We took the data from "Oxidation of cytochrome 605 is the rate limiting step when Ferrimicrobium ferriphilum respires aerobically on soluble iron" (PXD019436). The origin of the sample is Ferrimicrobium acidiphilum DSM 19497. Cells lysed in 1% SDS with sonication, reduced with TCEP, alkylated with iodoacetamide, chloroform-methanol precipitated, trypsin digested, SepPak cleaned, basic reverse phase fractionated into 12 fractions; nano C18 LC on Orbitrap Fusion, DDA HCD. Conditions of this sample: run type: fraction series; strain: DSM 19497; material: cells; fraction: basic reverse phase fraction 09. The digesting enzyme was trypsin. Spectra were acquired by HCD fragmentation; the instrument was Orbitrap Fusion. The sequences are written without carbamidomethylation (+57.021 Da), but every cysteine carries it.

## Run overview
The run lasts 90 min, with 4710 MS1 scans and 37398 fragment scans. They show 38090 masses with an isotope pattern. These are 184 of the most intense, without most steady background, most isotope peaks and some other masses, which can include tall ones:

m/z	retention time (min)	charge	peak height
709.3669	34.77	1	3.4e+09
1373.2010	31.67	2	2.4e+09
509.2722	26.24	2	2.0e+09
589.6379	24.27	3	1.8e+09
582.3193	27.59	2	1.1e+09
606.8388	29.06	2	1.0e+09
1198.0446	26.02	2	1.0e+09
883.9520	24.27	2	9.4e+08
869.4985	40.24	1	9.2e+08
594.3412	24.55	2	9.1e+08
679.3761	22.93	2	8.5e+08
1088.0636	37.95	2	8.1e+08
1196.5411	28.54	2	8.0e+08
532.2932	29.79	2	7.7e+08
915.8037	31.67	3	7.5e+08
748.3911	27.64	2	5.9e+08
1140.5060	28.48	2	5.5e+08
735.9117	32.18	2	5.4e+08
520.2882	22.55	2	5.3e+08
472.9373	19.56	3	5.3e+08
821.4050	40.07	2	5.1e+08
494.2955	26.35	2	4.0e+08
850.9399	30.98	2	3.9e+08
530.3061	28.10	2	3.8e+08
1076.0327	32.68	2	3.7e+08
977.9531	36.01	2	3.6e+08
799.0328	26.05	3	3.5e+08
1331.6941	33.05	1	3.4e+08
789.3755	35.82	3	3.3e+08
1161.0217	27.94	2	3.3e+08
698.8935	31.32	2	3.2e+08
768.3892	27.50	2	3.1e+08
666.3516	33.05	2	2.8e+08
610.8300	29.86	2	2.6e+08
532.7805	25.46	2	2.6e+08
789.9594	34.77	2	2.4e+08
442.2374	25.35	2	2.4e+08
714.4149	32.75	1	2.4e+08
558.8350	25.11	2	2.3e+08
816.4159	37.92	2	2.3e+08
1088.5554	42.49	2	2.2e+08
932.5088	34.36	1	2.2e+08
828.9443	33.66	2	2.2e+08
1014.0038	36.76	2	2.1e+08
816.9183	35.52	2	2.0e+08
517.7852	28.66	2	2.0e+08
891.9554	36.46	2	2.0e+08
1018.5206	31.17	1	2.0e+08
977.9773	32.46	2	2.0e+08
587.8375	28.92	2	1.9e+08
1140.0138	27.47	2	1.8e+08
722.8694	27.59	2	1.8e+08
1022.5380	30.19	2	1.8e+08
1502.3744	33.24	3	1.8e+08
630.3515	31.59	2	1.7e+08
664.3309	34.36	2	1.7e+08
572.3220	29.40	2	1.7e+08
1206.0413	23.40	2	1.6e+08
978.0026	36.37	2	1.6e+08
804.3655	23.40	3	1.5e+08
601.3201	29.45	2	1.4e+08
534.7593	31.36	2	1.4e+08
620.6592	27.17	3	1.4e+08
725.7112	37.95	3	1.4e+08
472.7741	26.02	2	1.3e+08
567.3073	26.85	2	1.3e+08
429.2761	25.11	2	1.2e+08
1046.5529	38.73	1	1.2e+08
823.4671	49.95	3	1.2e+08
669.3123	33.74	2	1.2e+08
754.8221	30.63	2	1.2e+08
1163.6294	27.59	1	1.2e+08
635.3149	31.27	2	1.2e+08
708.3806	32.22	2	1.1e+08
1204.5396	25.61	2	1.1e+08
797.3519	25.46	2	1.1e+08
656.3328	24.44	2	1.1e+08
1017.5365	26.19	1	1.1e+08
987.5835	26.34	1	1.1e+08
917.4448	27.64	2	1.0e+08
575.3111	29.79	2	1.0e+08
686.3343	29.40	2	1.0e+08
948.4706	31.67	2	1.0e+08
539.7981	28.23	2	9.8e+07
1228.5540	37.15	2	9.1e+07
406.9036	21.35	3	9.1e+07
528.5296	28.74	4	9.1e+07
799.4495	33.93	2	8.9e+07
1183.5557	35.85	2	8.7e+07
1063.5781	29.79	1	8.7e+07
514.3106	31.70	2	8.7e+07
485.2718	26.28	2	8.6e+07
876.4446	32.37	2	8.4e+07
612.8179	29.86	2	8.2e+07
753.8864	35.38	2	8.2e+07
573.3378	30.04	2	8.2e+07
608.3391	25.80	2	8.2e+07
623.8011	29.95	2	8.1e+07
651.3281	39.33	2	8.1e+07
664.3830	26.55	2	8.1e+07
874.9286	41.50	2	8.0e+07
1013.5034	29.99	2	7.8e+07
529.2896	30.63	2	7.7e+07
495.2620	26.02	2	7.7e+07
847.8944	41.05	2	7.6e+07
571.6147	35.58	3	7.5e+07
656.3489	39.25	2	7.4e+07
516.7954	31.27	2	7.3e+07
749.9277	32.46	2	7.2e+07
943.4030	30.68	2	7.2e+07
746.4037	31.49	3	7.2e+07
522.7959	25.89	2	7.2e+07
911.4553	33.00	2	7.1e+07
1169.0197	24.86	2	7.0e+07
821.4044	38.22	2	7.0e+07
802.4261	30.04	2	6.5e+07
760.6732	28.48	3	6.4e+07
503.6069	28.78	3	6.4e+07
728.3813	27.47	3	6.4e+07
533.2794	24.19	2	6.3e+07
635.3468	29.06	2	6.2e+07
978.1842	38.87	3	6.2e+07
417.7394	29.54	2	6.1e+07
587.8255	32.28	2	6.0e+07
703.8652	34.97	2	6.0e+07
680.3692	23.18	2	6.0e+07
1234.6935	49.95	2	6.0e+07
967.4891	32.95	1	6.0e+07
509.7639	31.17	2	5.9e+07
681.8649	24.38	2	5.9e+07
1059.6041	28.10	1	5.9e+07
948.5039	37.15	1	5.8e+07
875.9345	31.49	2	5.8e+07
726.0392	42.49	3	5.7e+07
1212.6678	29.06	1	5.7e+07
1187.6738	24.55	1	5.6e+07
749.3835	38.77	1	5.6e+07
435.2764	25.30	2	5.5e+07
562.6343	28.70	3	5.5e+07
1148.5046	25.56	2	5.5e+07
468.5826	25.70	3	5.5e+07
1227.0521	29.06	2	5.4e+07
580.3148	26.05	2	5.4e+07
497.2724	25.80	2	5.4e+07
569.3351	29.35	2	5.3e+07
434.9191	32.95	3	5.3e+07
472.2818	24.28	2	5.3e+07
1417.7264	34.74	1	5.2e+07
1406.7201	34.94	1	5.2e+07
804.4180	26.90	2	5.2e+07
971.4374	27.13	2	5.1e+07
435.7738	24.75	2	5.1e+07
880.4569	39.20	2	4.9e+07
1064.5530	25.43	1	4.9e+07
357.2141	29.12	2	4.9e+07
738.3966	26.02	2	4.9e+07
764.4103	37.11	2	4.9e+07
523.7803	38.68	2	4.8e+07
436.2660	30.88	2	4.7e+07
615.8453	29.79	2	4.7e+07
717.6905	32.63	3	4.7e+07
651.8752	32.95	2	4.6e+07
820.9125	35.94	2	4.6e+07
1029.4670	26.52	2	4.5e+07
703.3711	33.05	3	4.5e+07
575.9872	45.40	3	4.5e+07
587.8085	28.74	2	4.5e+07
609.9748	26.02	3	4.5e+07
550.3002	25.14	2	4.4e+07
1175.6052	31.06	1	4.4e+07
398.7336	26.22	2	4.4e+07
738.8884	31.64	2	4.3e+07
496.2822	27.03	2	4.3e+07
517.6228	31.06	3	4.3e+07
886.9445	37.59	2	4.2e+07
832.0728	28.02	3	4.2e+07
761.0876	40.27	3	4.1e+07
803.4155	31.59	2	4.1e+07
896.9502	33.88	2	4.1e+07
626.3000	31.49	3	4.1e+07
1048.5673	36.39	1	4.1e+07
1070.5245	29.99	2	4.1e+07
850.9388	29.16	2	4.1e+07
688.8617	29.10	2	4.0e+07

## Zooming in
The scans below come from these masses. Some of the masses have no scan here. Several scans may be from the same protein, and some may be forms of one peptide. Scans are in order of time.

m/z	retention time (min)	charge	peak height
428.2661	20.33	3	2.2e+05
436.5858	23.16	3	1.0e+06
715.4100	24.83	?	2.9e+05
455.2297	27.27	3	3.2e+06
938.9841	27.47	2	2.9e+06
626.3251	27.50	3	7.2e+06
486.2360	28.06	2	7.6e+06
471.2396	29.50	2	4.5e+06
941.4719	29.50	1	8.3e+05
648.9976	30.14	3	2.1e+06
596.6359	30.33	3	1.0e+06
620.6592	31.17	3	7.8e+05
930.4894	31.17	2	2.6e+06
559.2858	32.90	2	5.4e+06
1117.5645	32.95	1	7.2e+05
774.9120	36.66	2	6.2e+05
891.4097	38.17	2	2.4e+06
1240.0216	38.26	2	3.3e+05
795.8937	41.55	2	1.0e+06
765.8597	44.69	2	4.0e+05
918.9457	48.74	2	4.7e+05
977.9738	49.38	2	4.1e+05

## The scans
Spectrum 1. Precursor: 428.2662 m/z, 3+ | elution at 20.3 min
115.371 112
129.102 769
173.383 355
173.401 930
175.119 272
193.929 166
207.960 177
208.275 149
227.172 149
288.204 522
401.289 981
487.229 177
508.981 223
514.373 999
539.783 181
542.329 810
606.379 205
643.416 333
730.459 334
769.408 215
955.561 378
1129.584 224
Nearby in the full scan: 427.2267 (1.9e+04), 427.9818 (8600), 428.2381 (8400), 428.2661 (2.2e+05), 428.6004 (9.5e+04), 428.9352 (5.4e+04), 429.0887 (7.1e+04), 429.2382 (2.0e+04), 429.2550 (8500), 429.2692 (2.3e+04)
What it could be:
1) AKKPGASELILR 99%
Source protein: E-cinnamoyl-CoA:R-phenyllactate CoA transferase (fldA, A0A0D8FU31)
Identified fragments:
115.371 112 unknown
129.102 769 unknown
173.383 355 unknown
173.401 930 unknown
175.119 272 y1+
193.929 166 unknown
207.960 177 unknown
208.275 149 unknown
227.172 149 unknown
288.204 522 y2+
401.289 981 y3+
487.229 177 unknown
508.981 223 unknown
514.373 999 y4+
539.783 181 unknown
542.329 810 y10++
606.379 205 y11++
643.416 333 y5+
730.459 334 unknown
769.408 215 unknown
955.561 378 y9+
1129.584 224 unknown

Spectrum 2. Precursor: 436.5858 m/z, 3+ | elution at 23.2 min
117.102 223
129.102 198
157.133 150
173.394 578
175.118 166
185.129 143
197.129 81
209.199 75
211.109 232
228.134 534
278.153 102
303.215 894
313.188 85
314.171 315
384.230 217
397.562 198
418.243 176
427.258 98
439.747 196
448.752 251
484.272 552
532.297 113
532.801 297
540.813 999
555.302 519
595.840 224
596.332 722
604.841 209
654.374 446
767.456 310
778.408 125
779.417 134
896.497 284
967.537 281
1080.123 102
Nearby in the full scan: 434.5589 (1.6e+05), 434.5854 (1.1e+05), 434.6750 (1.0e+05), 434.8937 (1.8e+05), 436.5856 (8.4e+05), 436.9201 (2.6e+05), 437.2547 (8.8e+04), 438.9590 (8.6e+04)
What it could be:
1) VQLAQ[Deamidated]LVHDKR 99%
Source protein: Pilus assembly protein, PilO (FEAC_24830, A0A0D8FR94)
Identified fragments:
117.102 223 unknown
129.102 198 unknown
157.133 150 internal LA-CO
173.394 578 unknown
175.118 166 y1+
185.129 143 internal LA
197.129 81 unknown
209.199 75 unknown
211.109 232 b2-NH3+
228.134 534 b2+
278.153 102 y4++
303.215 894 y2+
313.188 85 internal QLA
314.171 315 internal LAQ[Deamidated]
384.230 217 y6++
397.562 198 unknown
418.243 176 y3+
427.258 98 internal LAQ[Deamidated]L
439.747 196 y7-H2O++
448.752 251 y7++
484.272 552 y8++
532.297 113 y9-NH3++
532.801 297 unknown
540.813 999 y9++
555.302 519 y4+
595.840 224 y10-H2O++
596.332 722 y10-NH3++
604.841 209 y10++
654.374 446 p++
767.456 310 y6+
778.408 125 unknown
779.417 134 unknown
896.497 284 y7+
967.537 281 y8+
1080.123 102 unknown

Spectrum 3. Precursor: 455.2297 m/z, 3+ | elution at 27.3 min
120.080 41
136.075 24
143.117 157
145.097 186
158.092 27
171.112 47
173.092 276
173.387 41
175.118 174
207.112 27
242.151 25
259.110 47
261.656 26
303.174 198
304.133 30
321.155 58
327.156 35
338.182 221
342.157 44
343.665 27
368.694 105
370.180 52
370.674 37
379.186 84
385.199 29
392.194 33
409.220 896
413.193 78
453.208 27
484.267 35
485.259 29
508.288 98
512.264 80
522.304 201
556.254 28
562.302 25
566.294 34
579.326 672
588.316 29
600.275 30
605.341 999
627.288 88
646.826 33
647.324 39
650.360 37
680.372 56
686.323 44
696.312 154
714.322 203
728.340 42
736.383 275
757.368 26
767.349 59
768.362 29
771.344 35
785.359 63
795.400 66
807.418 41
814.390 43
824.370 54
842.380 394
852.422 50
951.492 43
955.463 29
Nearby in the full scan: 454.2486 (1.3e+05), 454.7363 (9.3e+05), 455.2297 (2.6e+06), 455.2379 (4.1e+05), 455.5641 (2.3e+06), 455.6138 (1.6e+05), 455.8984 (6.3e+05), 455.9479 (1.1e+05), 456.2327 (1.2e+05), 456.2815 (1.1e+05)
What it could be:
1) AGFHVDSAGLAYR 99%
Source protein: Short chain dehydrogenase (FEAC_14700, A0A0D8FX30)
Identified fragments:
120.080 41 F immonium
136.075 24 Y immonium
143.117 157 internal GL-CO
145.097 186 unknown
158.092 27 y1-NH3+
171.112 47 internal GL
173.092 276 unknown
173.387 41 unknown
175.118 174 y1+
207.112 27 unknown
242.151 25 internal AGL
259.110 47 unknown
261.656 26 y4++
303.174 198 unknown
304.133 30 unknown
321.155 58 y2-NH3+
327.156 35 unknown
338.182 221 y2+
342.157 44 internal GFH
343.665 27 unknown
368.694 105 unknown
370.180 52 unknown
370.674 37 unknown
379.186 84 unknown
385.199 29 a4+
392.194 33 y3-NH3+
409.220 896 y3+
413.193 78 b4+
453.208 27 unknown
484.267 35 a5+
485.259 29 unknown
508.288 98 unknown
512.264 80 b5+
522.304 201 y4+
556.254 28 unknown
562.302 25 y5-NH3+
566.294 34 unknown
579.326 672 y5+
588.316 29 unknown
600.275 30 unknown
605.341 999 unknown
627.288 88 b6+
646.826 33 y12++
647.324 39 y12++ 13C
650.360 37 y6+
680.372 56 unknown
686.323 44 a7+
696.312 154 b7-H2O+
714.322 203 b7+
728.340 42 unknown
736.383 275 unknown
757.368 26 a8+
767.349 59 b8-H2O+
768.362 29 unknown
771.344 35 unknown
785.359 63 b8+
795.400 66 unknown
807.418 41 unknown
814.390 43 a9+
824.370 54 b9-H2O+
842.380 394 b9+
852.422 50 y8+
951.492 43 y9+
955.463 29 b10+

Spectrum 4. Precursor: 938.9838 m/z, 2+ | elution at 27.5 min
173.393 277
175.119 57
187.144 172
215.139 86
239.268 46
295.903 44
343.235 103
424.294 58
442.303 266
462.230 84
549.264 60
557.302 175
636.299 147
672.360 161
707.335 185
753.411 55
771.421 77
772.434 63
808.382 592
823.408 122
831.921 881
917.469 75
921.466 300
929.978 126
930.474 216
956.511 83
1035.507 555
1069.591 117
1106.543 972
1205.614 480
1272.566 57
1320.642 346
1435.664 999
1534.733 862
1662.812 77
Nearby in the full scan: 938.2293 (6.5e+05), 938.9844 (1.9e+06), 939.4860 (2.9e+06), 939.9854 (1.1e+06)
What it could be:
1) TIKVDDVANLTASSASQ[Deamidated]R 95%
Source protein: non-specific serine/threonine protein kinase (spk1, A0A0D8FWM5)
Identified fragments:
173.393 277 unknown
175.119 57 y1+
187.144 172 a2+
215.139 86 b2+
239.268 46 unknown
295.903 44 unknown
343.235 103 b3+
424.294 58 b4-H2O+
442.303 266 b4+
462.230 84 y4+
549.264 60 y5+
557.302 175 unknown
636.299 147 y6+
672.360 161 b6+
707.335 185 y7+
753.411 55 b7-H2O+
771.421 77 b7+
772.434 63 unknown
808.382 592 y8+
823.408 122 y16-NH3++
831.921 881 y16++
917.469 75 unknown
921.466 300 y9+
929.978 126 p-H2O++
930.474 216 p-NH3++
956.511 83 b9+
1035.507 555 y10+
1069.591 117 b10+
1106.543 972 y11+
1205.614 480 y12+
1272.566 57 unknown
1320.642 346 y13+
1435.664 999 y14+
1534.733 862 y15+
1662.812 77 unknown

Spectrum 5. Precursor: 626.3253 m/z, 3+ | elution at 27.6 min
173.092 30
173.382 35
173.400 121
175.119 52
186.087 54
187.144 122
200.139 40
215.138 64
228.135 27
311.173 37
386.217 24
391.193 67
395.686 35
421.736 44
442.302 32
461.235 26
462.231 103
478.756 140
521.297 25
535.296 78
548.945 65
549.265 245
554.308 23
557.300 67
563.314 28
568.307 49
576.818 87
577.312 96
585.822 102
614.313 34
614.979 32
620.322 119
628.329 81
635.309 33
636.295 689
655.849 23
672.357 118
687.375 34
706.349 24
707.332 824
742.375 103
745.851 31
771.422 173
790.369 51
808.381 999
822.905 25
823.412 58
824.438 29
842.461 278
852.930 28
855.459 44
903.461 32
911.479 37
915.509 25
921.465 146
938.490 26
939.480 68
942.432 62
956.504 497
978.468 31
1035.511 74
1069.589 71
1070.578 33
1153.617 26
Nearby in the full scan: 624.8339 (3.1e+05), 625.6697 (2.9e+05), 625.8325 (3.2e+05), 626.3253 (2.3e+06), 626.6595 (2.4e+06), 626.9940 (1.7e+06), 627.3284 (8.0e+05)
The same neutral mass as scan 4, in a different charge state and at about the same time. Recurring here: that scan's y1+, y4+, y5+, y6+, y7+, y8+, y9+ and y10+.
What it could be:
1) TIKVDDVANLTASSASQ[Deamidated]R 98%
Source protein: non-specific serine/threonine protein kinase (spk1, A0A0D8FWM5)
Identified fragments:
173.092 30 internal TA
173.382 35 unknown
173.400 121 unknown
175.119 52 y1+
186.087 54 internal AN
187.144 122 a2+
200.139 40 internal NL-CO
215.138 64 b2+
228.135 27 internal NL
311.173 37 unknown
386.217 24 b7++
391.193 67 y3+
395.686 35 y8-H2O++
421.736 44 b8++
442.302 32 b4+
461.235 26 y9++
462.231 103 y4+
478.756 140 b9++
521.297 25 unknown
535.296 78 b10++
548.945 65 unknown
549.265 245 y5+
554.308 23 unknown
557.300 67 unknown
563.314 28 unknown
568.307 49 unknown
576.818 87 b11-H2O++
577.312 96 b11-NH3++
585.822 102 b11++
614.313 34 unknown
614.979 32 unknown
620.322 119 p-H2O+++
628.329 81 unknown
635.309 33 unknown
636.295 689 y6+
655.849 23 b13-H2O++
672.357 118 b6+
687.375 34 unknown
706.349 24 unknown
707.332 824 y7+
742.375 103 unknown
745.851 31 unknown
771.422 173 b7+
790.369 51 y8-H2O+
808.381 999 y8+
822.905 25 unknown
823.412 58 y16-NH3++
824.438 29 unknown
842.461 278 b8+
852.930 28 unknown
855.459 44 unknown
903.461 32 y9-H2O+
911.479 37 unknown
915.509 25 unknown
921.465 146 y9+
938.490 26 b9-H2O+
939.480 68 b9-NH3+
942.432 62 unknown
956.504 497 b9+
978.468 31 unknown
1035.511 74 y10+
1069.589 71 b10+
1070.578 33 unknown
1153.617 26 b11-NH3+

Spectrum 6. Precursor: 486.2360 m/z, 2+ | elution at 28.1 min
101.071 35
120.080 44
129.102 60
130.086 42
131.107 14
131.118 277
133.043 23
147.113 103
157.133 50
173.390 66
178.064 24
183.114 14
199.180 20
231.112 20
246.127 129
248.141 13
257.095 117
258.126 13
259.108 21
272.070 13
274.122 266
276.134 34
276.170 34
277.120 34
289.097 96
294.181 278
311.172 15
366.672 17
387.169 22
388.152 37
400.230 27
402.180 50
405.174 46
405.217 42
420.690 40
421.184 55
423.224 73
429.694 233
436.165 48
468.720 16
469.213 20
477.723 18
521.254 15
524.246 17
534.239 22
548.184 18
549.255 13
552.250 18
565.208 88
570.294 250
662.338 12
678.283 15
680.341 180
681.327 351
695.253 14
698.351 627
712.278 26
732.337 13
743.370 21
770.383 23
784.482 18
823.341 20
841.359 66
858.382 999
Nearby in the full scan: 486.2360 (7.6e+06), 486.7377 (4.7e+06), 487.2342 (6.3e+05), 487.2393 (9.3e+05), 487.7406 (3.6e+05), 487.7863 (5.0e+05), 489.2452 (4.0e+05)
What it could be:
1) LCQFEFK 99%
Source protein: Uncharacterized protein (FEAC_07730, A0A0D8FWN4)
Identified fragments:
101.071 35 Q immonium
120.080 44 F immonium
129.102 60 y1-H2O+
130.086 42 y1-NH3+
131.107 14 unknown
131.118 277 unknown
133.043 23 C(cam) immonium
147.113 103 y1+
157.133 50 unknown
173.390 66 unknown
178.064 24 unknown
183.114 14 unknown
199.180 20 unknown
231.112 20 unknown
246.127 129 a2+
248.141 13 internal QF-CO
257.095 117 unknown
258.126 13 unknown
259.108 21 internal FE-H2O
272.070 13 unknown
274.122 266 b2+
276.134 34 internal QF
276.170 34 y2-H2O+
277.120 34 internal FE
289.097 96 internal CQ
294.181 278 y2+
311.172 15 unknown
366.672 17 unknown
387.169 22 internal QFE-H2O
388.152 37 unknown
400.230 27 unknown
402.180 50 b3+
405.174 46 internal QFE
405.217 42 y3-H2O+
420.690 40 y6-H2O++
421.184 55 y6-NH3++
423.224 73 y3+
429.694 233 y6++
436.165 48 internal CQF
468.720 16 unknown
469.213 20 unknown
477.723 18 p-NH3++
521.254 15 a4+
524.246 17 unknown
534.239 22 unknown
548.184 18 unknown
549.255 13 b4+
552.250 18 unknown
565.208 88 internal CQFE
570.294 250 y4+
662.338 12 unknown
678.283 15 unknown
680.341 180 y5-H2O+
681.327 351 y5-NH3+
695.253 14 unknown
698.351 627 y5+
712.278 26 unknown
732.337 13 unknown
743.370 21 unknown
770.383 23 unknown
784.482 18 unknown
823.341 20 unknown
841.359 66 y6-NH3+
858.382 999 y6+

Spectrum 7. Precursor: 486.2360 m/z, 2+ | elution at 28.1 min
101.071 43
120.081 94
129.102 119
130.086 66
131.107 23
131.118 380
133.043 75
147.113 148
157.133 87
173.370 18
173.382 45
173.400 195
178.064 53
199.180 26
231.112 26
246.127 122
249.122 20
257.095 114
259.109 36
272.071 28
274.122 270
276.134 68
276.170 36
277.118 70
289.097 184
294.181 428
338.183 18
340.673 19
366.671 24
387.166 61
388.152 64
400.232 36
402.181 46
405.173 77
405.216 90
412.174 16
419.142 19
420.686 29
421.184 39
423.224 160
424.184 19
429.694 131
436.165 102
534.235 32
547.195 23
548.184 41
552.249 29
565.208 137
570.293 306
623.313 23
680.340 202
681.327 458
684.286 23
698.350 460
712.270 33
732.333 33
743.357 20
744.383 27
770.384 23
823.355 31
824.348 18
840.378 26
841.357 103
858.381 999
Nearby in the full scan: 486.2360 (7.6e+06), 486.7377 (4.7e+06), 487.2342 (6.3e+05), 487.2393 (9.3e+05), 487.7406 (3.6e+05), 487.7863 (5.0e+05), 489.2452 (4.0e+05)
Same precursor as scan 6 and at about the same time. Recurring here: scan 6's b3+, y1+, y2+, y3+, y4+, y5+, y6+ and y6++.
What it could be:
1) LCQFEFK 99%
Source protein: Uncharacterized protein (FEAC_07730, A0A0D8FWN4)
Identified fragments:
101.071 43 Q immonium
120.081 94 F immonium
129.102 119 y1-H2O+
130.086 66 y1-NH3+
131.107 23 unknown
131.118 380 unknown
133.043 75 C(cam) immonium
147.113 148 y1+
157.133 87 unknown
173.370 18 unknown
173.382 45 unknown
173.400 195 unknown
178.064 53 unknown
199.180 26 unknown
231.112 26 unknown
246.127 122 a2+
249.122 20 internal FE-CO
257.095 114 unknown
259.109 36 internal FE-H2O
272.071 28 unknown
274.122 270 b2+
276.134 68 internal QF
276.170 36 y2-H2O+
277.118 70 internal FE
289.097 184 internal CQ
294.181 428 y2+
338.183 18 unknown
340.673 19 y5-H2O++
366.671 24 unknown
387.166 61 unknown
388.152 64 unknown
400.232 36 unknown
402.181 46 b3+
405.173 77 unknown
405.216 90 y3-H2O+
412.174 16 unknown
419.142 19 unknown
420.686 29 y6-H2O++
421.184 39 y6-NH3++
423.224 160 y3+
424.184 19 internal FEF
429.694 131 y6++
436.165 102 internal CQF
534.235 32 unknown
547.195 23 unknown
548.184 41 unknown
552.249 29 internal QFEF
565.208 137 internal CQFE
570.293 306 y4+
623.313 23 unknown
680.340 202 y5-H2O+
681.327 458 y5-NH3+
684.286 23 unknown
698.350 460 y5+
712.270 33 unknown
732.333 33 unknown
743.357 20 unknown
744.383 27 unknown
770.384 23 unknown
823.355 31 unknown
824.348 18 unknown
840.378 26 y6-H2O+
841.357 103 y6-NH3+
858.381 999 y6+

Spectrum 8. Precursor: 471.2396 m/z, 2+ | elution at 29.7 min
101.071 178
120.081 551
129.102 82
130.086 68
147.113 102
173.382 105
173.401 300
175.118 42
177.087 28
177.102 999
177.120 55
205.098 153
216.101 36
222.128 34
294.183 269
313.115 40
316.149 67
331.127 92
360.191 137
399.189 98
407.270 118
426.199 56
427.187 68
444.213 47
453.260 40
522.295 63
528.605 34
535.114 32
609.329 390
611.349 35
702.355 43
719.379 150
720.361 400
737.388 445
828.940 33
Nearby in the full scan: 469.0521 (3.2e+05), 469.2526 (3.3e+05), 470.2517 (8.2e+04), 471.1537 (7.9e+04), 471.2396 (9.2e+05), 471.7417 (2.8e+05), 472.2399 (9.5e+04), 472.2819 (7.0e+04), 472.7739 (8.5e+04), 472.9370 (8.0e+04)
What it could be:
1) GFQSDIFK 99%
Source protein: Uncharacterized protein (FEAC_07730, A0A0D8FWN4)
Identified fragments:
101.071 178 Q immonium
120.081 551 F immonium
129.102 82 y1-H2O+
130.086 68 y1-NH3+
147.113 102 y1+
173.382 105 unknown
173.401 300 unknown
175.118 42 unknown
177.087 28 unknown
177.102 999 a2+
177.120 55 unknown
205.098 153 b2+
216.101 36 internal QS
222.128 34 unknown
294.183 269 y2+
313.115 40 internal QSD-H2O
316.149 67 internal SDI
331.127 92 internal QSD
360.191 137 y6-H2O++
399.189 98 unknown
407.270 118 y3+
426.199 56 unknown
427.187 68 unknown
444.213 47 internal QSDI
453.260 40 unknown
522.295 63 y4+
528.605 34 unknown
535.114 32 unknown
609.329 390 y5+
611.349 35 unknown
702.355 43 unknown
719.379 150 y6-H2O+
720.361 400 y6-NH3+
737.388 445 y6+
828.940 33 unknown

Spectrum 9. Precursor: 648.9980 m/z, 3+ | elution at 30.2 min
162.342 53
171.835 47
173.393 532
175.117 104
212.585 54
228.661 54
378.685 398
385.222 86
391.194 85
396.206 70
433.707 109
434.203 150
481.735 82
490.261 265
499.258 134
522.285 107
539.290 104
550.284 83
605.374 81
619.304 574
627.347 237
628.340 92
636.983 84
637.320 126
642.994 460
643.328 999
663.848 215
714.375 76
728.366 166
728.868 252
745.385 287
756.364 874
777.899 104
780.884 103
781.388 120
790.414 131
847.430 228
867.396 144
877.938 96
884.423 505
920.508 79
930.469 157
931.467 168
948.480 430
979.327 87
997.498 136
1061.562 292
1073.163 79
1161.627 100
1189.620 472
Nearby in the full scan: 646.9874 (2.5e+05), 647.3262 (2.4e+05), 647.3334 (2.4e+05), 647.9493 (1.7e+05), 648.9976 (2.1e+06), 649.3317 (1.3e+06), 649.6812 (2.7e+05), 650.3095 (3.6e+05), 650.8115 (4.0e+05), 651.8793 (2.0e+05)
What it could be:
1) RIDELYGTLQHEVSQ[Deamidated]R 95%
Source protein: PhoU domain-containing protein (FEAC_14930, A0A0D8FUD1)
Identified fragments:
162.342 53 unknown
171.835 47 unknown
173.393 532 unknown
175.117 104 y1+
212.585 54 unknown
228.661 54 unknown
378.685 398 y6++
385.222 86 b3+
391.194 85 y3+
396.206 70 unknown
433.707 109 y7-H2O++
434.203 150 y7-NH3++
481.735 82 unknown
490.261 265 y4+
499.258 134 y8++
522.285 107 b9-H2O++
539.290 104 unknown
550.284 83 unknown
605.374 81 unknown
619.304 574 y5+
627.347 237 b5+
628.340 92 unknown
636.983 84 unknown
637.320 126 unknown
642.994 460 p-H2O+++
643.328 999 p-NH3+++
663.848 215 b11++
714.375 76 unknown
728.366 166 b12++
728.868 252 b12++ 13C
745.385 287 unknown
756.364 874 y6+
777.899 104 b13++
780.884 103 y13++
781.388 120 y13++ 13C
790.414 131 b6+
847.430 228 b7+
867.396 144 y7-NH3+
877.938 96 unknown
884.423 505 y7+
920.508 79 unknown
930.469 157 b8-H2O+
931.467 168 b8-H2O+ 13C
948.480 430 b8+
979.327 87 unknown
997.498 136 y8+
1061.562 292 b9+
1073.163 79 unknown
1161.627 100 a10+
1189.620 472 b10+

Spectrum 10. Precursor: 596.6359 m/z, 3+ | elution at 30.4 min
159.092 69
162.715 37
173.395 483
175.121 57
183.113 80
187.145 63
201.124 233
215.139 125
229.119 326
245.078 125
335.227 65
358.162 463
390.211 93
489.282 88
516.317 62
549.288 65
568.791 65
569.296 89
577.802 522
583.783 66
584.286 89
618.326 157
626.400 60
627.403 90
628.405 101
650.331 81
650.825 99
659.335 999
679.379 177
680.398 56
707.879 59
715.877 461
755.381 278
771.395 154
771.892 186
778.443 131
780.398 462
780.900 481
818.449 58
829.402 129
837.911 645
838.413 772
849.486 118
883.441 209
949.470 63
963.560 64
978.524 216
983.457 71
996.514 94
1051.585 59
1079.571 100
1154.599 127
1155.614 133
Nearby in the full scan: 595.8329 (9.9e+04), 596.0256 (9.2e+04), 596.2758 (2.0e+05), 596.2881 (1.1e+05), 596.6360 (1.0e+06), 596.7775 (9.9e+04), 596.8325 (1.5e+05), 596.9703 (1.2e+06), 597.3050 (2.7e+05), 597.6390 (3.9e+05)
What it could be:
1) IDELYGTLQHEVSQR 99%
Source protein: PhoU domain-containing protein (FEAC_14930, A0A0D8FUD1)
Identified fragments:
159.092 69 unknown
162.715 37 unknown
173.395 483 unknown
175.121 57 y1+
183.113 80 unknown
187.145 63 internal TL-CO
201.124 233 a2+
215.139 125 internal TL
229.119 326 b2+
245.078 125 internal DE
335.227 65 unknown
358.162 463 b3+
390.211 93 y3+
489.282 88 y4+
516.317 62 unknown
549.288 65 y9++
568.791 65 y10-H2O++
569.296 89 y10-NH3++
577.802 522 y10++
583.783 66 unknown
584.286 89 unknown
618.326 157 y5+
626.400 60 unknown
627.403 90 unknown
628.405 101 unknown
650.331 81 y11-H2O++
650.825 99 y11-NH3++
659.335 999 y11++
679.379 177 unknown
680.398 56 unknown
707.879 59 unknown
715.877 461 y12++
755.381 278 y6+
771.395 154 y13-H2O++
771.892 186 y13-NH3++
778.443 131 unknown
780.398 462 y13++
780.900 481 y13++ 13C
818.449 58 unknown
829.402 129 y14-NH3++
837.911 645 y14++
838.413 772 y14++ 13C
849.486 118 unknown
883.441 209 y7+
949.470 63 unknown
963.560 64 unknown
978.524 216 y8-H2O+
983.457 71 unknown
996.514 94 y8+
1051.585 59 unknown
1079.571 100 y9-H2O+
1154.599 127 y10+
1155.614 133 unknown

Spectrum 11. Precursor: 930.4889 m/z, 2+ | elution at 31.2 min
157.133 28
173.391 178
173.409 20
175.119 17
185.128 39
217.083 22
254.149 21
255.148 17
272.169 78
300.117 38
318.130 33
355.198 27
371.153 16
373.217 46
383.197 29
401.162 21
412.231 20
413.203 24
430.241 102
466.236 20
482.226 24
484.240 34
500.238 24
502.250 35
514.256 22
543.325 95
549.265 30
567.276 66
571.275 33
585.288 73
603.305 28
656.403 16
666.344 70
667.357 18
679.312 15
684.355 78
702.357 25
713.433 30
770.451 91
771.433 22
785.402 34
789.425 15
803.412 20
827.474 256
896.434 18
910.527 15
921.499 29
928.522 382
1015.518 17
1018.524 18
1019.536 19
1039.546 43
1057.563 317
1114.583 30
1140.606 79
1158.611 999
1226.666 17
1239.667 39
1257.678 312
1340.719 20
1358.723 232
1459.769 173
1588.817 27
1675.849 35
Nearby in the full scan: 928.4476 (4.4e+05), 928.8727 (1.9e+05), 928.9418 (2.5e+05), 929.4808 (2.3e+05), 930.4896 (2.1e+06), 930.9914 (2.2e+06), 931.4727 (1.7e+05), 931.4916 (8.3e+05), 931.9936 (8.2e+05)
What it could be:
1) ALSETTVTETGGGILGTPR 99%
Source protein: non-specific serine/threonine protein kinase (spk1, A0A0D8FWM5)
Identified fragments:
157.133 28 a2+
173.391 178 unknown
173.409 20 unknown
175.119 17 y1+
185.128 39 b2+
217.083 22 internal SE
254.149 21 b3-H2O+
255.148 17 y2-NH3+
272.169 78 y2+
300.117 38 internal SET-H2O
318.130 33 internal SET
355.198 27 unknown
371.153 16 unknown
373.217 46 y3+
383.197 29 b4-H2O+
401.162 21 unknown
412.231 20 y4-H2O+
413.203 24 unknown
430.241 102 y4+
466.236 20 unknown
482.226 24 unknown
484.240 34 b5-H2O+
500.238 24 unknown
502.250 35 b5+
514.256 22 unknown
543.325 95 y5+
549.265 30 unknown
567.276 66 unknown
571.275 33 unknown
585.288 73 b6-H2O+
603.305 28 b6+
656.403 16 y6+
666.344 70 unknown
667.357 18 unknown
679.312 15 unknown
684.355 78 b7-H2O+
702.357 25 unknown
713.433 30 y7+
770.451 91 y8+
771.433 22 unknown
785.402 34 b8-H2O+
789.425 15 unknown
803.412 20 b8+
827.474 256 y9+
896.434 18 unknown
910.527 15 unknown
921.499 29 unknown
928.522 382 y10+
1015.518 17 unknown
1018.524 18 unknown
1019.536 19 unknown
1039.546 43 y11-H2O+
1057.563 317 y11+
1114.583 30 unknown
1140.606 79 y12-H2O+
1158.611 999 y12+
1226.666 17 unknown
1239.667 39 y13-H2O+
1257.678 312 y13+
1340.719 20 y14-H2O+
1358.723 232 y14+
1459.769 173 y15+
1588.817 27 b17+
1675.849 35 y17+

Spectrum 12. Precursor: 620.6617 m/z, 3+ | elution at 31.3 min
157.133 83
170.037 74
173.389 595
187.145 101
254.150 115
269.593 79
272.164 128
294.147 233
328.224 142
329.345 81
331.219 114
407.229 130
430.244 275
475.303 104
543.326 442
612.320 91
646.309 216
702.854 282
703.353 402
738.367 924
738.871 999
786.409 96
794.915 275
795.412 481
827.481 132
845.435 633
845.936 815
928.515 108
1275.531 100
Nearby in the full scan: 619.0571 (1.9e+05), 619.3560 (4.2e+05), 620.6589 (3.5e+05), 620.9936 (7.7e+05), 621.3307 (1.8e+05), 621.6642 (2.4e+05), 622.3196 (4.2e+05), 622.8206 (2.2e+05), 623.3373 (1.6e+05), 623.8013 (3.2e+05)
The same neutral mass as scan 11, in a different charge state and at about the same time. Recurring here: that scan's y4+, y5+, y9+ and y10+.
What it could be:
1) ALSETTVTETGGGILGTPR 90%
2) GITIAISHVEYETDRR 5%
The fragments do not clearly separate these candidates.
Source protein: non-specific serine/threonine protein kinase (spk1, A0A0D8FWM5)
Identified fragments for the leading candidate:
157.133 83 a2+
170.037 74 unknown
173.389 595 unknown
187.145 101 unknown
254.150 115 b3-H2O+
269.593 79 unknown
272.164 128 b3+
294.147 233 unknown
328.224 142 unknown
329.345 81 unknown
331.219 114 unknown
407.229 130 unknown
430.244 275 y4+
475.303 104 unknown
543.326 442 y5+
612.320 91 unknown
646.309 216 unknown
702.854 282 unknown
703.353 402 unknown
738.367 924 unknown
738.871 999 unknown
786.409 96 y16-NH3++
794.915 275 y16++
795.412 481 y16++ 13C
827.481 132 y9+
845.435 633 unknown
845.936 815 unknown
928.515 108 y10+
1275.531 100 unknown

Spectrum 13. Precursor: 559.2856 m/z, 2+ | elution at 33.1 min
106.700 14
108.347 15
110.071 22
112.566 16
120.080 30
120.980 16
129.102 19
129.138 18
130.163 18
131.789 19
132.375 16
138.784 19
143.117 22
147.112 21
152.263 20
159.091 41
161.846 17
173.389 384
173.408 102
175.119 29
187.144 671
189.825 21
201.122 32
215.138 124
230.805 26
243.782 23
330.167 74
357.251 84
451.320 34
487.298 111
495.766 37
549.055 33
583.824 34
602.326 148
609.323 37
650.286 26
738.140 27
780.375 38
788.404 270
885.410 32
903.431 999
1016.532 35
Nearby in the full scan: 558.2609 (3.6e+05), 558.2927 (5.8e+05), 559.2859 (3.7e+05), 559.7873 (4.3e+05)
What it could be:
1) TLDWDQLAR 99%
Source protein: Uncharacterized protein (FEAC_07730, A0A0D8FWN4)
Identified fragments:
106.700 14 unknown
108.347 15 unknown
110.071 22 unknown
112.566 16 unknown
120.080 30 unknown
120.980 16 unknown
129.102 19 unknown
129.138 18 unknown
130.163 18 unknown
131.789 19 unknown
132.375 16 unknown
138.784 19 unknown
143.117 22 unknown
147.112 21 unknown
152.263 20 unknown
159.091 41 W immonium
161.846 17 unknown
173.389 384 unknown
173.408 102 unknown
175.119 29 y1+
187.144 671 a2+
189.825 21 unknown
201.122 32 unknown
215.138 124 b2+
230.805 26 unknown
243.782 23 unknown
330.167 74 b3+
357.251 84 unknown
451.320 34 unknown
487.298 111 y4+
495.766 37 unknown
549.055 33 unknown
583.824 34 unknown
602.326 148 y5+
609.323 37 unknown
650.286 26 unknown
738.140 27 unknown
780.375 38 unknown
788.404 270 y6+
885.410 32 unknown
903.431 999 y7+
1016.532 35 unknown

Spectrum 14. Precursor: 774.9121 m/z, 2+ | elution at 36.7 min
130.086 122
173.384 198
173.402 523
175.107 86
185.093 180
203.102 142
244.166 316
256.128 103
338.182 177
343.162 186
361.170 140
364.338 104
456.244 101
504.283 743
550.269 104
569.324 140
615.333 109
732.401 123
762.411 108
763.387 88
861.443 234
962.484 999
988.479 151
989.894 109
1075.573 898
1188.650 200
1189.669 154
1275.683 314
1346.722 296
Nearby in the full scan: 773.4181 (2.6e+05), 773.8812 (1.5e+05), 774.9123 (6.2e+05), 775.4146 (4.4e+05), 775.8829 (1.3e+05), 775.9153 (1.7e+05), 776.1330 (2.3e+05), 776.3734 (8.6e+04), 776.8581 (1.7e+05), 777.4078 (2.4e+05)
What it could be:
1) TTASLITQ[Deamidated]LDPYPK 99%
Source protein: PhoU domain-containing protein (FEAC_14930, A0A0D8FUD1)
Identified fragments:
130.086 122 y1-NH3+
173.384 198 unknown
173.402 523 unknown
175.107 86 a2+
185.093 180 b2-H2O+
203.102 142 b2+
244.166 316 y2+
256.128 103 b3-H2O+
338.182 177 unknown
343.162 186 b4-H2O+
361.170 140 b4+
364.338 104 unknown
456.244 101 b5-H2O+
504.283 743 y4+
550.269 104 unknown
569.324 140 b6-H2O+
615.333 109 unknown
732.401 123 y6+
762.411 108 unknown
763.387 88 unknown
861.443 234 y7+
962.484 999 y8+
988.479 151 unknown
989.894 109 unknown
1075.573 898 y9+
1188.650 200 y10+
1189.669 154 unknown
1275.683 314 y11+
1346.722 296 y12+

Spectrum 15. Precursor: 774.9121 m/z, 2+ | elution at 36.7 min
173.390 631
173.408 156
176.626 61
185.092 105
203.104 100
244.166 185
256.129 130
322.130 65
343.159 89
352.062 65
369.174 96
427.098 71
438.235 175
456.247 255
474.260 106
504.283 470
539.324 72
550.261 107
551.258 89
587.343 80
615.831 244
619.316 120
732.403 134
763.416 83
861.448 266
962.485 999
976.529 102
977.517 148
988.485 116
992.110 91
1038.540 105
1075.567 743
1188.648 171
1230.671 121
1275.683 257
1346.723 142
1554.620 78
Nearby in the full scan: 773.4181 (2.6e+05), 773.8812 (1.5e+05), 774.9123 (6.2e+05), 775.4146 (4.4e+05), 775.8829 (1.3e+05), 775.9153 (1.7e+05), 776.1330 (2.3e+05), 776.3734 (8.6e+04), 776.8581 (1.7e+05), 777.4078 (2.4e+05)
The same precursor as scan 14 and at about the same time. The peaks in common include that scan's y4+, y6+, y7+, y8+, y9+, y10+, y11+ and y12+.
What it could be:
1) TTASLITQ[Deamidated]LDPYPK 99%
Source protein: PhoU domain-containing protein (FEAC_14930, A0A0D8FUD1)
Identified fragments:
173.390 631 unknown
173.408 156 unknown
176.626 61 unknown
185.092 105 b2-H2O+
203.104 100 b2+
244.166 185 y2+
256.129 130 b3-H2O+
322.130 65 unknown
343.159 89 b4-H2O+
352.062 65 unknown
369.174 96 unknown
427.098 71 unknown
438.235 175 unknown
456.247 255 b5-H2O+
474.260 106 b5+
504.283 470 y4+
539.324 72 unknown
550.261 107 unknown
551.258 89 unknown
587.343 80 b6+
615.831 244 unknown
619.316 120 y5+
732.403 134 y6+
763.416 83 unknown
861.448 266 y7+
962.485 999 y8+
976.529 102 unknown
977.517 148 unknown
988.485 116 unknown
992.110 91 unknown
1038.540 105 unknown
1075.567 743 y9+
1188.648 171 y10+
1230.671 121 unknown
1275.683 257 y11+
1346.723 142 y12+
1554.620 78 unknown

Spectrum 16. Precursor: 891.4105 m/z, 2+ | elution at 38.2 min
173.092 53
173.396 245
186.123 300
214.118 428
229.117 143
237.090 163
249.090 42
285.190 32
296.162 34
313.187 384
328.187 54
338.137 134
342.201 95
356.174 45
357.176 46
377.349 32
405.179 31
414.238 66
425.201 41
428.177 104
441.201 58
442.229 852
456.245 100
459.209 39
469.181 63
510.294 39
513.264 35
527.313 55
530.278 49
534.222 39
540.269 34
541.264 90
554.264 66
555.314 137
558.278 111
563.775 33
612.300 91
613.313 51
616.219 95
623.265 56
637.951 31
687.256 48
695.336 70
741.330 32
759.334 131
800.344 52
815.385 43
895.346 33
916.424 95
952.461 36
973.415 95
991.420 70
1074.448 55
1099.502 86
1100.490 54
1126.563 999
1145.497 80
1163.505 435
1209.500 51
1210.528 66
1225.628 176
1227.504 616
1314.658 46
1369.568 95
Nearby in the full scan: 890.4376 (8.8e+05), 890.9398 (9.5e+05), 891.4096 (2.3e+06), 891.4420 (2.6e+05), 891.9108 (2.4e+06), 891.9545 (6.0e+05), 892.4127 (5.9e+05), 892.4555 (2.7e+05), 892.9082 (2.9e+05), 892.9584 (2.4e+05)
What it could be:
1) LGIEPGDWEEGGFGYR 60%
2) other 40%
Source protein: DNA primase (dnaG1, A0A0D8FRR7), if the peptide is right
Identified fragments:
173.092 53 unknown
173.396 245 unknown
186.123 300 unknown
214.118 428 unknown
229.117 143 unknown
237.090 163 unknown
249.090 42 unknown
285.190 32 unknown
296.162 34 unknown
313.187 384 unknown
328.187 54 unknown
338.137 134 unknown
342.201 95 unknown
356.174 45 unknown
357.176 46 unknown
377.349 32 unknown
405.179 31 unknown
414.238 66 unknown
425.201 41 unknown
428.177 104 unknown
441.201 58 unknown
442.229 852 unknown
456.245 100 unknown
459.209 39 unknown
469.181 63 unknown
510.294 39 b5+
513.264 35 unknown
527.313 55 unknown
530.278 49 unknown
534.222 39 unknown
540.269 34 unknown
541.264 90 unknown
554.264 66 unknown
555.314 137 unknown
558.278 111 unknown
563.775 33 unknown
612.300 91 unknown
613.313 51 unknown
616.219 95 unknown
623.265 56 unknown
637.951 31 unknown
687.256 48 unknown
695.336 70 unknown
741.330 32 unknown
759.334 131 unknown
800.344 52 unknown
815.385 43 unknown
895.346 33 unknown
916.424 95 unknown
952.461 36 unknown
973.415 95 unknown
991.420 70 unknown
1074.448 55 unknown
1099.502 86 unknown
1100.490 54 y9+
1126.563 999 unknown
1145.497 80 unknown
1163.505 435 unknown
1209.500 51 unknown
1210.528 66 unknown
1225.628 176 unknown
1227.504 616 unknown
1314.658 46 unknown
1369.568 95 y12+

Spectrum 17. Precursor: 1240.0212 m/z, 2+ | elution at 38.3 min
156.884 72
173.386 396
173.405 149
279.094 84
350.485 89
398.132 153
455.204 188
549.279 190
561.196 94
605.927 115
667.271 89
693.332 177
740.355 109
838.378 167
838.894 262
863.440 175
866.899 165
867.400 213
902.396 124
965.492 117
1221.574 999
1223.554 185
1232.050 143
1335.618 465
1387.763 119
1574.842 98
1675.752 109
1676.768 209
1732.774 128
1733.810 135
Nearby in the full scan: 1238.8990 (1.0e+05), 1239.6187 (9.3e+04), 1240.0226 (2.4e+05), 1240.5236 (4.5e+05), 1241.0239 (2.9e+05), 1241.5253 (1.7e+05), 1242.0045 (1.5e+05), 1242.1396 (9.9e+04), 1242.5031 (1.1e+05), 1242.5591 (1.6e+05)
What it could be: no reliable match

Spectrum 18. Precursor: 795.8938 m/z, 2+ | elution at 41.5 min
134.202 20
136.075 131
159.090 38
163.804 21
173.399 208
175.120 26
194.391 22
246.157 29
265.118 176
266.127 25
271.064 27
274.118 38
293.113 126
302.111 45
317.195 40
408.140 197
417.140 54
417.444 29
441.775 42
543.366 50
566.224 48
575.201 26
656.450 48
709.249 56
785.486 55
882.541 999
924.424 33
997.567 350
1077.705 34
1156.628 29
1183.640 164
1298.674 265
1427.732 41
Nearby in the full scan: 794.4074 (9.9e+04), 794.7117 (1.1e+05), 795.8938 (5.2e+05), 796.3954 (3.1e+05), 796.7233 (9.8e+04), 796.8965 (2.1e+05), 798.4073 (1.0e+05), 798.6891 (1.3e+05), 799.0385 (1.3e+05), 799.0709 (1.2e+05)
What it could be:
1) YEDWDPEILLAAR 99%
Source protein: Short chain dehydrogenase (FEAC_14700, A0A0D8FX30)
Identified fragments:
134.202 20 unknown
136.075 131 Y immonium
159.090 38 W immonium
163.804 21 unknown
173.399 208 unknown
175.120 26 y1+
194.391 22 unknown
246.157 29 y2+
265.118 176 a2+
266.127 25 unknown
271.064 27 unknown
274.118 38 unknown
293.113 126 b2+
302.111 45 unknown
317.195 40 y3+
408.140 197 b3+
417.140 54 internal DWD
417.444 29 unknown
441.775 42 y8++
543.366 50 y5+
566.224 48 unknown
575.201 26 unknown
656.450 48 y6+
709.249 56 b5+
785.486 55 y7+
882.541 999 y8+
924.424 33 unknown
997.567 350 y9+
1077.705 34 unknown
1156.628 29 unknown
1183.640 164 y10+
1298.674 265 y11+
1427.732 41 y12+

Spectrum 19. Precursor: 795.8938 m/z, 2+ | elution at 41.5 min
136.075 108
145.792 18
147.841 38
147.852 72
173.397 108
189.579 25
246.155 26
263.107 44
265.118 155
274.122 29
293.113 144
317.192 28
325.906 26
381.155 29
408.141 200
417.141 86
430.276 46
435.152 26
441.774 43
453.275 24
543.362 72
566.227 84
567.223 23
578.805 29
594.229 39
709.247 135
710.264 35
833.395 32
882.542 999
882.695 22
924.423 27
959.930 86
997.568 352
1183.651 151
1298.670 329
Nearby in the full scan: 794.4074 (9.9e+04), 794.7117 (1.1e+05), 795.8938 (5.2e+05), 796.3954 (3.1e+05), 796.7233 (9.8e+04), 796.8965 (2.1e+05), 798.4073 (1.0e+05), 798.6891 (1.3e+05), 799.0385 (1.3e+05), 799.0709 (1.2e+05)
Same precursor as scan 18 and at about the same time. Recurring here: scan 18's y2+, y3+, y5+, y8+, y8++, y9+, y10+ and y11+.
What it could be:
1) YEDWDPEILLAAR 99%
Source protein: Short chain dehydrogenase (FEAC_14700, A0A0D8FX30)
Identified fragments:
136.075 108 Y immonium
145.792 18 unknown
147.841 38 unknown
147.852 72 unknown
173.397 108 unknown
189.579 25 unknown
246.155 26 y2+
263.107 44 unknown
265.118 155 a2+
274.122 29 unknown
293.113 144 b2+
317.192 28 y3+
325.906 26 unknown
381.155 29 unknown
408.141 200 b3+
417.141 86 internal DWD
430.276 46 y4+
435.152 26 unknown
441.774 43 y8++
453.275 24 unknown
543.362 72 y5+
566.227 84 unknown
567.223 23 unknown
578.805 29 unknown
594.229 39 unknown
709.247 135 b5+
710.264 35 unknown
833.395 32 unknown
882.542 999 y8+
882.695 22 unknown
924.423 27 unknown
959.930 86 unknown
997.568 352 y9+
1183.651 151 y10+
1298.670 329 y11+

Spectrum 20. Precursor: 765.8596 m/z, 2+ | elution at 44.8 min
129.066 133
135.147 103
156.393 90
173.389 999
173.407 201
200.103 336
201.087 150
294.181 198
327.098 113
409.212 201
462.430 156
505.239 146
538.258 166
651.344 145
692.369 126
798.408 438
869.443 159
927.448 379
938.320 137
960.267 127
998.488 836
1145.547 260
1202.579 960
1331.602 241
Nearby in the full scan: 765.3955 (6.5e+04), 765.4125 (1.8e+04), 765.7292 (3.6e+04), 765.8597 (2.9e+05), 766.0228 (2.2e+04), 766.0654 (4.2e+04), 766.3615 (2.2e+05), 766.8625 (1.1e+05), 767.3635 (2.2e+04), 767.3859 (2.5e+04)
What it could be:
1) AGAEGFAEFLEDFK 99%
Source protein: Glutamyl-tRNA reductase (hemA, A0A0D8FWJ8)
Identified fragments:
129.066 133 b2+
135.147 103 unknown
156.393 90 unknown
173.389 999 unknown
173.407 201 unknown
200.103 336 b3+
201.087 150 internal AE
294.181 198 y2+
327.098 113 unknown
409.212 201 y3+
462.430 156 unknown
505.239 146 unknown
538.258 166 y4+
651.344 145 y5+
692.369 126 unknown
798.408 438 y6+
869.443 159 unknown
927.448 379 y7+
938.320 137 unknown
960.267 127 unknown
998.488 836 y8+
1145.547 260 y9+
1202.579 960 y10+
1331.602 241 y11+

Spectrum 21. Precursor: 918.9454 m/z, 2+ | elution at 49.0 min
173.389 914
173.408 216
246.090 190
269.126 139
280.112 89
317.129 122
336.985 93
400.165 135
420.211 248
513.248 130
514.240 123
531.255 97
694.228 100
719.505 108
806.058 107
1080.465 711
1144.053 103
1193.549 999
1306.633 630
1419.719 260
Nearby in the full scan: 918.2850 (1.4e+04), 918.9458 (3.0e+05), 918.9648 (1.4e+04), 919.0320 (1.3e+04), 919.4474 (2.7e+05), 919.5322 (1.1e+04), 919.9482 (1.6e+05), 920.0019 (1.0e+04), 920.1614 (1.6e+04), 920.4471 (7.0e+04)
What it could be: no confident match

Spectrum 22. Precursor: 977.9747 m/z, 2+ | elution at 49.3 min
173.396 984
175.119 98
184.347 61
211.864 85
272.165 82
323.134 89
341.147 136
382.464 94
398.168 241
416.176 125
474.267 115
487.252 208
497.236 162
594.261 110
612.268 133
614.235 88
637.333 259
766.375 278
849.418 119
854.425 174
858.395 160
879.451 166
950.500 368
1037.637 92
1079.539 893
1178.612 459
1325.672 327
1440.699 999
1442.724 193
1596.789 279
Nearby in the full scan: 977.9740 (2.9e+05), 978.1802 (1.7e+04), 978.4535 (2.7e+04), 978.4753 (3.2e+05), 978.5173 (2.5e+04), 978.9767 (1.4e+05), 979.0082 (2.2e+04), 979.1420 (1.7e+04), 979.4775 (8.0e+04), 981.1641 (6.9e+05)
What it could be:
1) ETQGVDFVEALEYLADR 99%
Source protein: DNA primase (dnaG1, A0A0D8FRR7)
Identified fragments:
173.396 984 unknown
175.119 98 y1+
184.347 61 unknown
211.864 85 unknown
272.165 82 unknown
323.134 89 unknown
341.147 136 b3-H2O+
382.464 94 unknown
398.168 241 b4-H2O+
416.176 125 b4+
474.267 115 y4+
487.252 208 unknown
497.236 162 b5-H2O+
594.261 110 unknown
612.268 133 b6-H2O+
614.235 88 unknown
637.333 259 y5+
766.375 278 y6+
849.418 119 unknown
854.425 174 y15-NH3++
858.395 160 b8-H2O+
879.451 166 y7+
950.500 368 y8+
1037.637 92 unknown
1079.539 893 y9+
1178.612 459 y10+
1325.672 327 y11+
1440.699 999 y12+
1442.724 193 unknown
1596.789 279 y14+

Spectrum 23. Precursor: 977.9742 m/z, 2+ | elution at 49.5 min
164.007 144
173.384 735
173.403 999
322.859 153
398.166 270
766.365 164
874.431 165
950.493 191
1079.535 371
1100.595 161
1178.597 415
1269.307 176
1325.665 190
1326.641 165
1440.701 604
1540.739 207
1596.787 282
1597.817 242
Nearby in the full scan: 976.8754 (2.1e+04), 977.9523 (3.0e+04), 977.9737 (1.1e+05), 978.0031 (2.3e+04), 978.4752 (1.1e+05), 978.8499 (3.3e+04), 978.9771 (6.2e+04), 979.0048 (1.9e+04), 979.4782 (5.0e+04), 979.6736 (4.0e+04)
The same precursor as scan 22 and at about the same time. Recurring here: that scan's y6+, y8+, y9+, y10+, y11+, y12+ and y14+.
What it could be:
1) ETQGVDFVEALEYLADR 90%
Source protein: DNA primase (dnaG1, A0A0D8FRR7)
Identified fragments:
164.007 144 unknown
173.384 735 unknown
173.403 999 unknown
322.859 153 unknown
398.166 270 b4-H2O+
766.365 164 y6+
874.431 165 unknown
950.493 191 y8+
1079.535 371 y9+
1100.595 161 unknown
1178.597 415 y10+
1269.307 176 unknown
1325.665 190 y11+
1326.641 165 unknown
1440.701 604 y12+
1540.739 207 unknown
1596.787 282 y14+
1597.817 242 unknown

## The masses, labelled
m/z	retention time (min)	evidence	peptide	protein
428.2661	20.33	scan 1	AKKPGASELILR	fldA
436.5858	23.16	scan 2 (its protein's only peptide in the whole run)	VQLAQ[Deamidated]LVHDKR	Pilus assembly protein, PilO (A0A0D8FR94) (rests on one peptide)
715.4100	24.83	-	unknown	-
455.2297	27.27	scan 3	AGFHVDSAGLAYR	Short chain dehydrogenase (A0A0D8FX30)
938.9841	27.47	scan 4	TIKVDDVANLTASSASQ[Deamidated]R	spk1
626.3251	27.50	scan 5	TIKVDDVANLTASSASQ[Deamidated]R	spk1
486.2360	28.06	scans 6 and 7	LCQFEFK	Uncharacterized protein (A0A0D8FWN4)
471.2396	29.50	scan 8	GFQSDIFK	Uncharacterized protein (A0A0D8FWN4)
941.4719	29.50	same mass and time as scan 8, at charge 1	GFQSDIFK	Uncharacterized protein (A0A0D8FWN4)
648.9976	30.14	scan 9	RIDELYGTLQHEVSQ[Deamidated]R	PhoU domain-containing protein (A0A0D8FUD1)
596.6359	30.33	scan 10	IDELYGTLQHEVSQR	PhoU domain-containing protein (A0A0D8FUD1)
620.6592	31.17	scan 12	ALSETTVTETGGGILGTPR	spk1
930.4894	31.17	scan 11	ALSETTVTETGGGILGTPR	spk1
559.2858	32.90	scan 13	TLDWDQLAR	Uncharacterized protein (A0A0D8FWN4)
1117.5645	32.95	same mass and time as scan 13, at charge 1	TLDWDQLAR	Uncharacterized protein (A0A0D8FWN4)
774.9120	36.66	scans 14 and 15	TTASLITQ[Deamidated]LDPYPK	PhoU domain-containing protein (A0A0D8FUD1)
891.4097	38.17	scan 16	LGIEPGDWEEGGFGYR (uncertain)	dnaG1, if the peptide is right
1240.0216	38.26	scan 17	unknown	-
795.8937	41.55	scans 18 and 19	YEDWDPEILLAAR	Short chain dehydrogenase (A0A0D8FX30)
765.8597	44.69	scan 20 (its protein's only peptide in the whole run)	AGAEGFAEFLEDFK	hemA (rests on one peptide)
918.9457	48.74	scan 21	unknown	-
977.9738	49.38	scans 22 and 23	ETQGVDFVEALEYLADR	dnaG1

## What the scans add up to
- Scans 3, 18 and 19: 2 peptides of Short chain dehydrogenase (FEAC_14700, A0A0D8FX30). These scans cover residues 172-197 of its 287 residues.
- Scans 4, 5, 11 and 12: 2 peptides of non-specific serine/threonine protein kinase (spk1, A0A0D8FWM5). These scans cover residues 146-164 and 376-393 of its 637 residues.
- Scans 6, 7, 8 and 13: 3 peptides of Uncharacterized protein (FEAC_07730, A0A0D8FWN4). These scans cover residues 78-86, 130-137 and 152-158 of its 331 residues.
- Scans 9, 10, 14 and 15: 3 peptides of PhoU domain-containing protein (FEAC_14930, A0A0D8FUD1). These scans cover residues 51-66 and 200-213 of its 218 residues.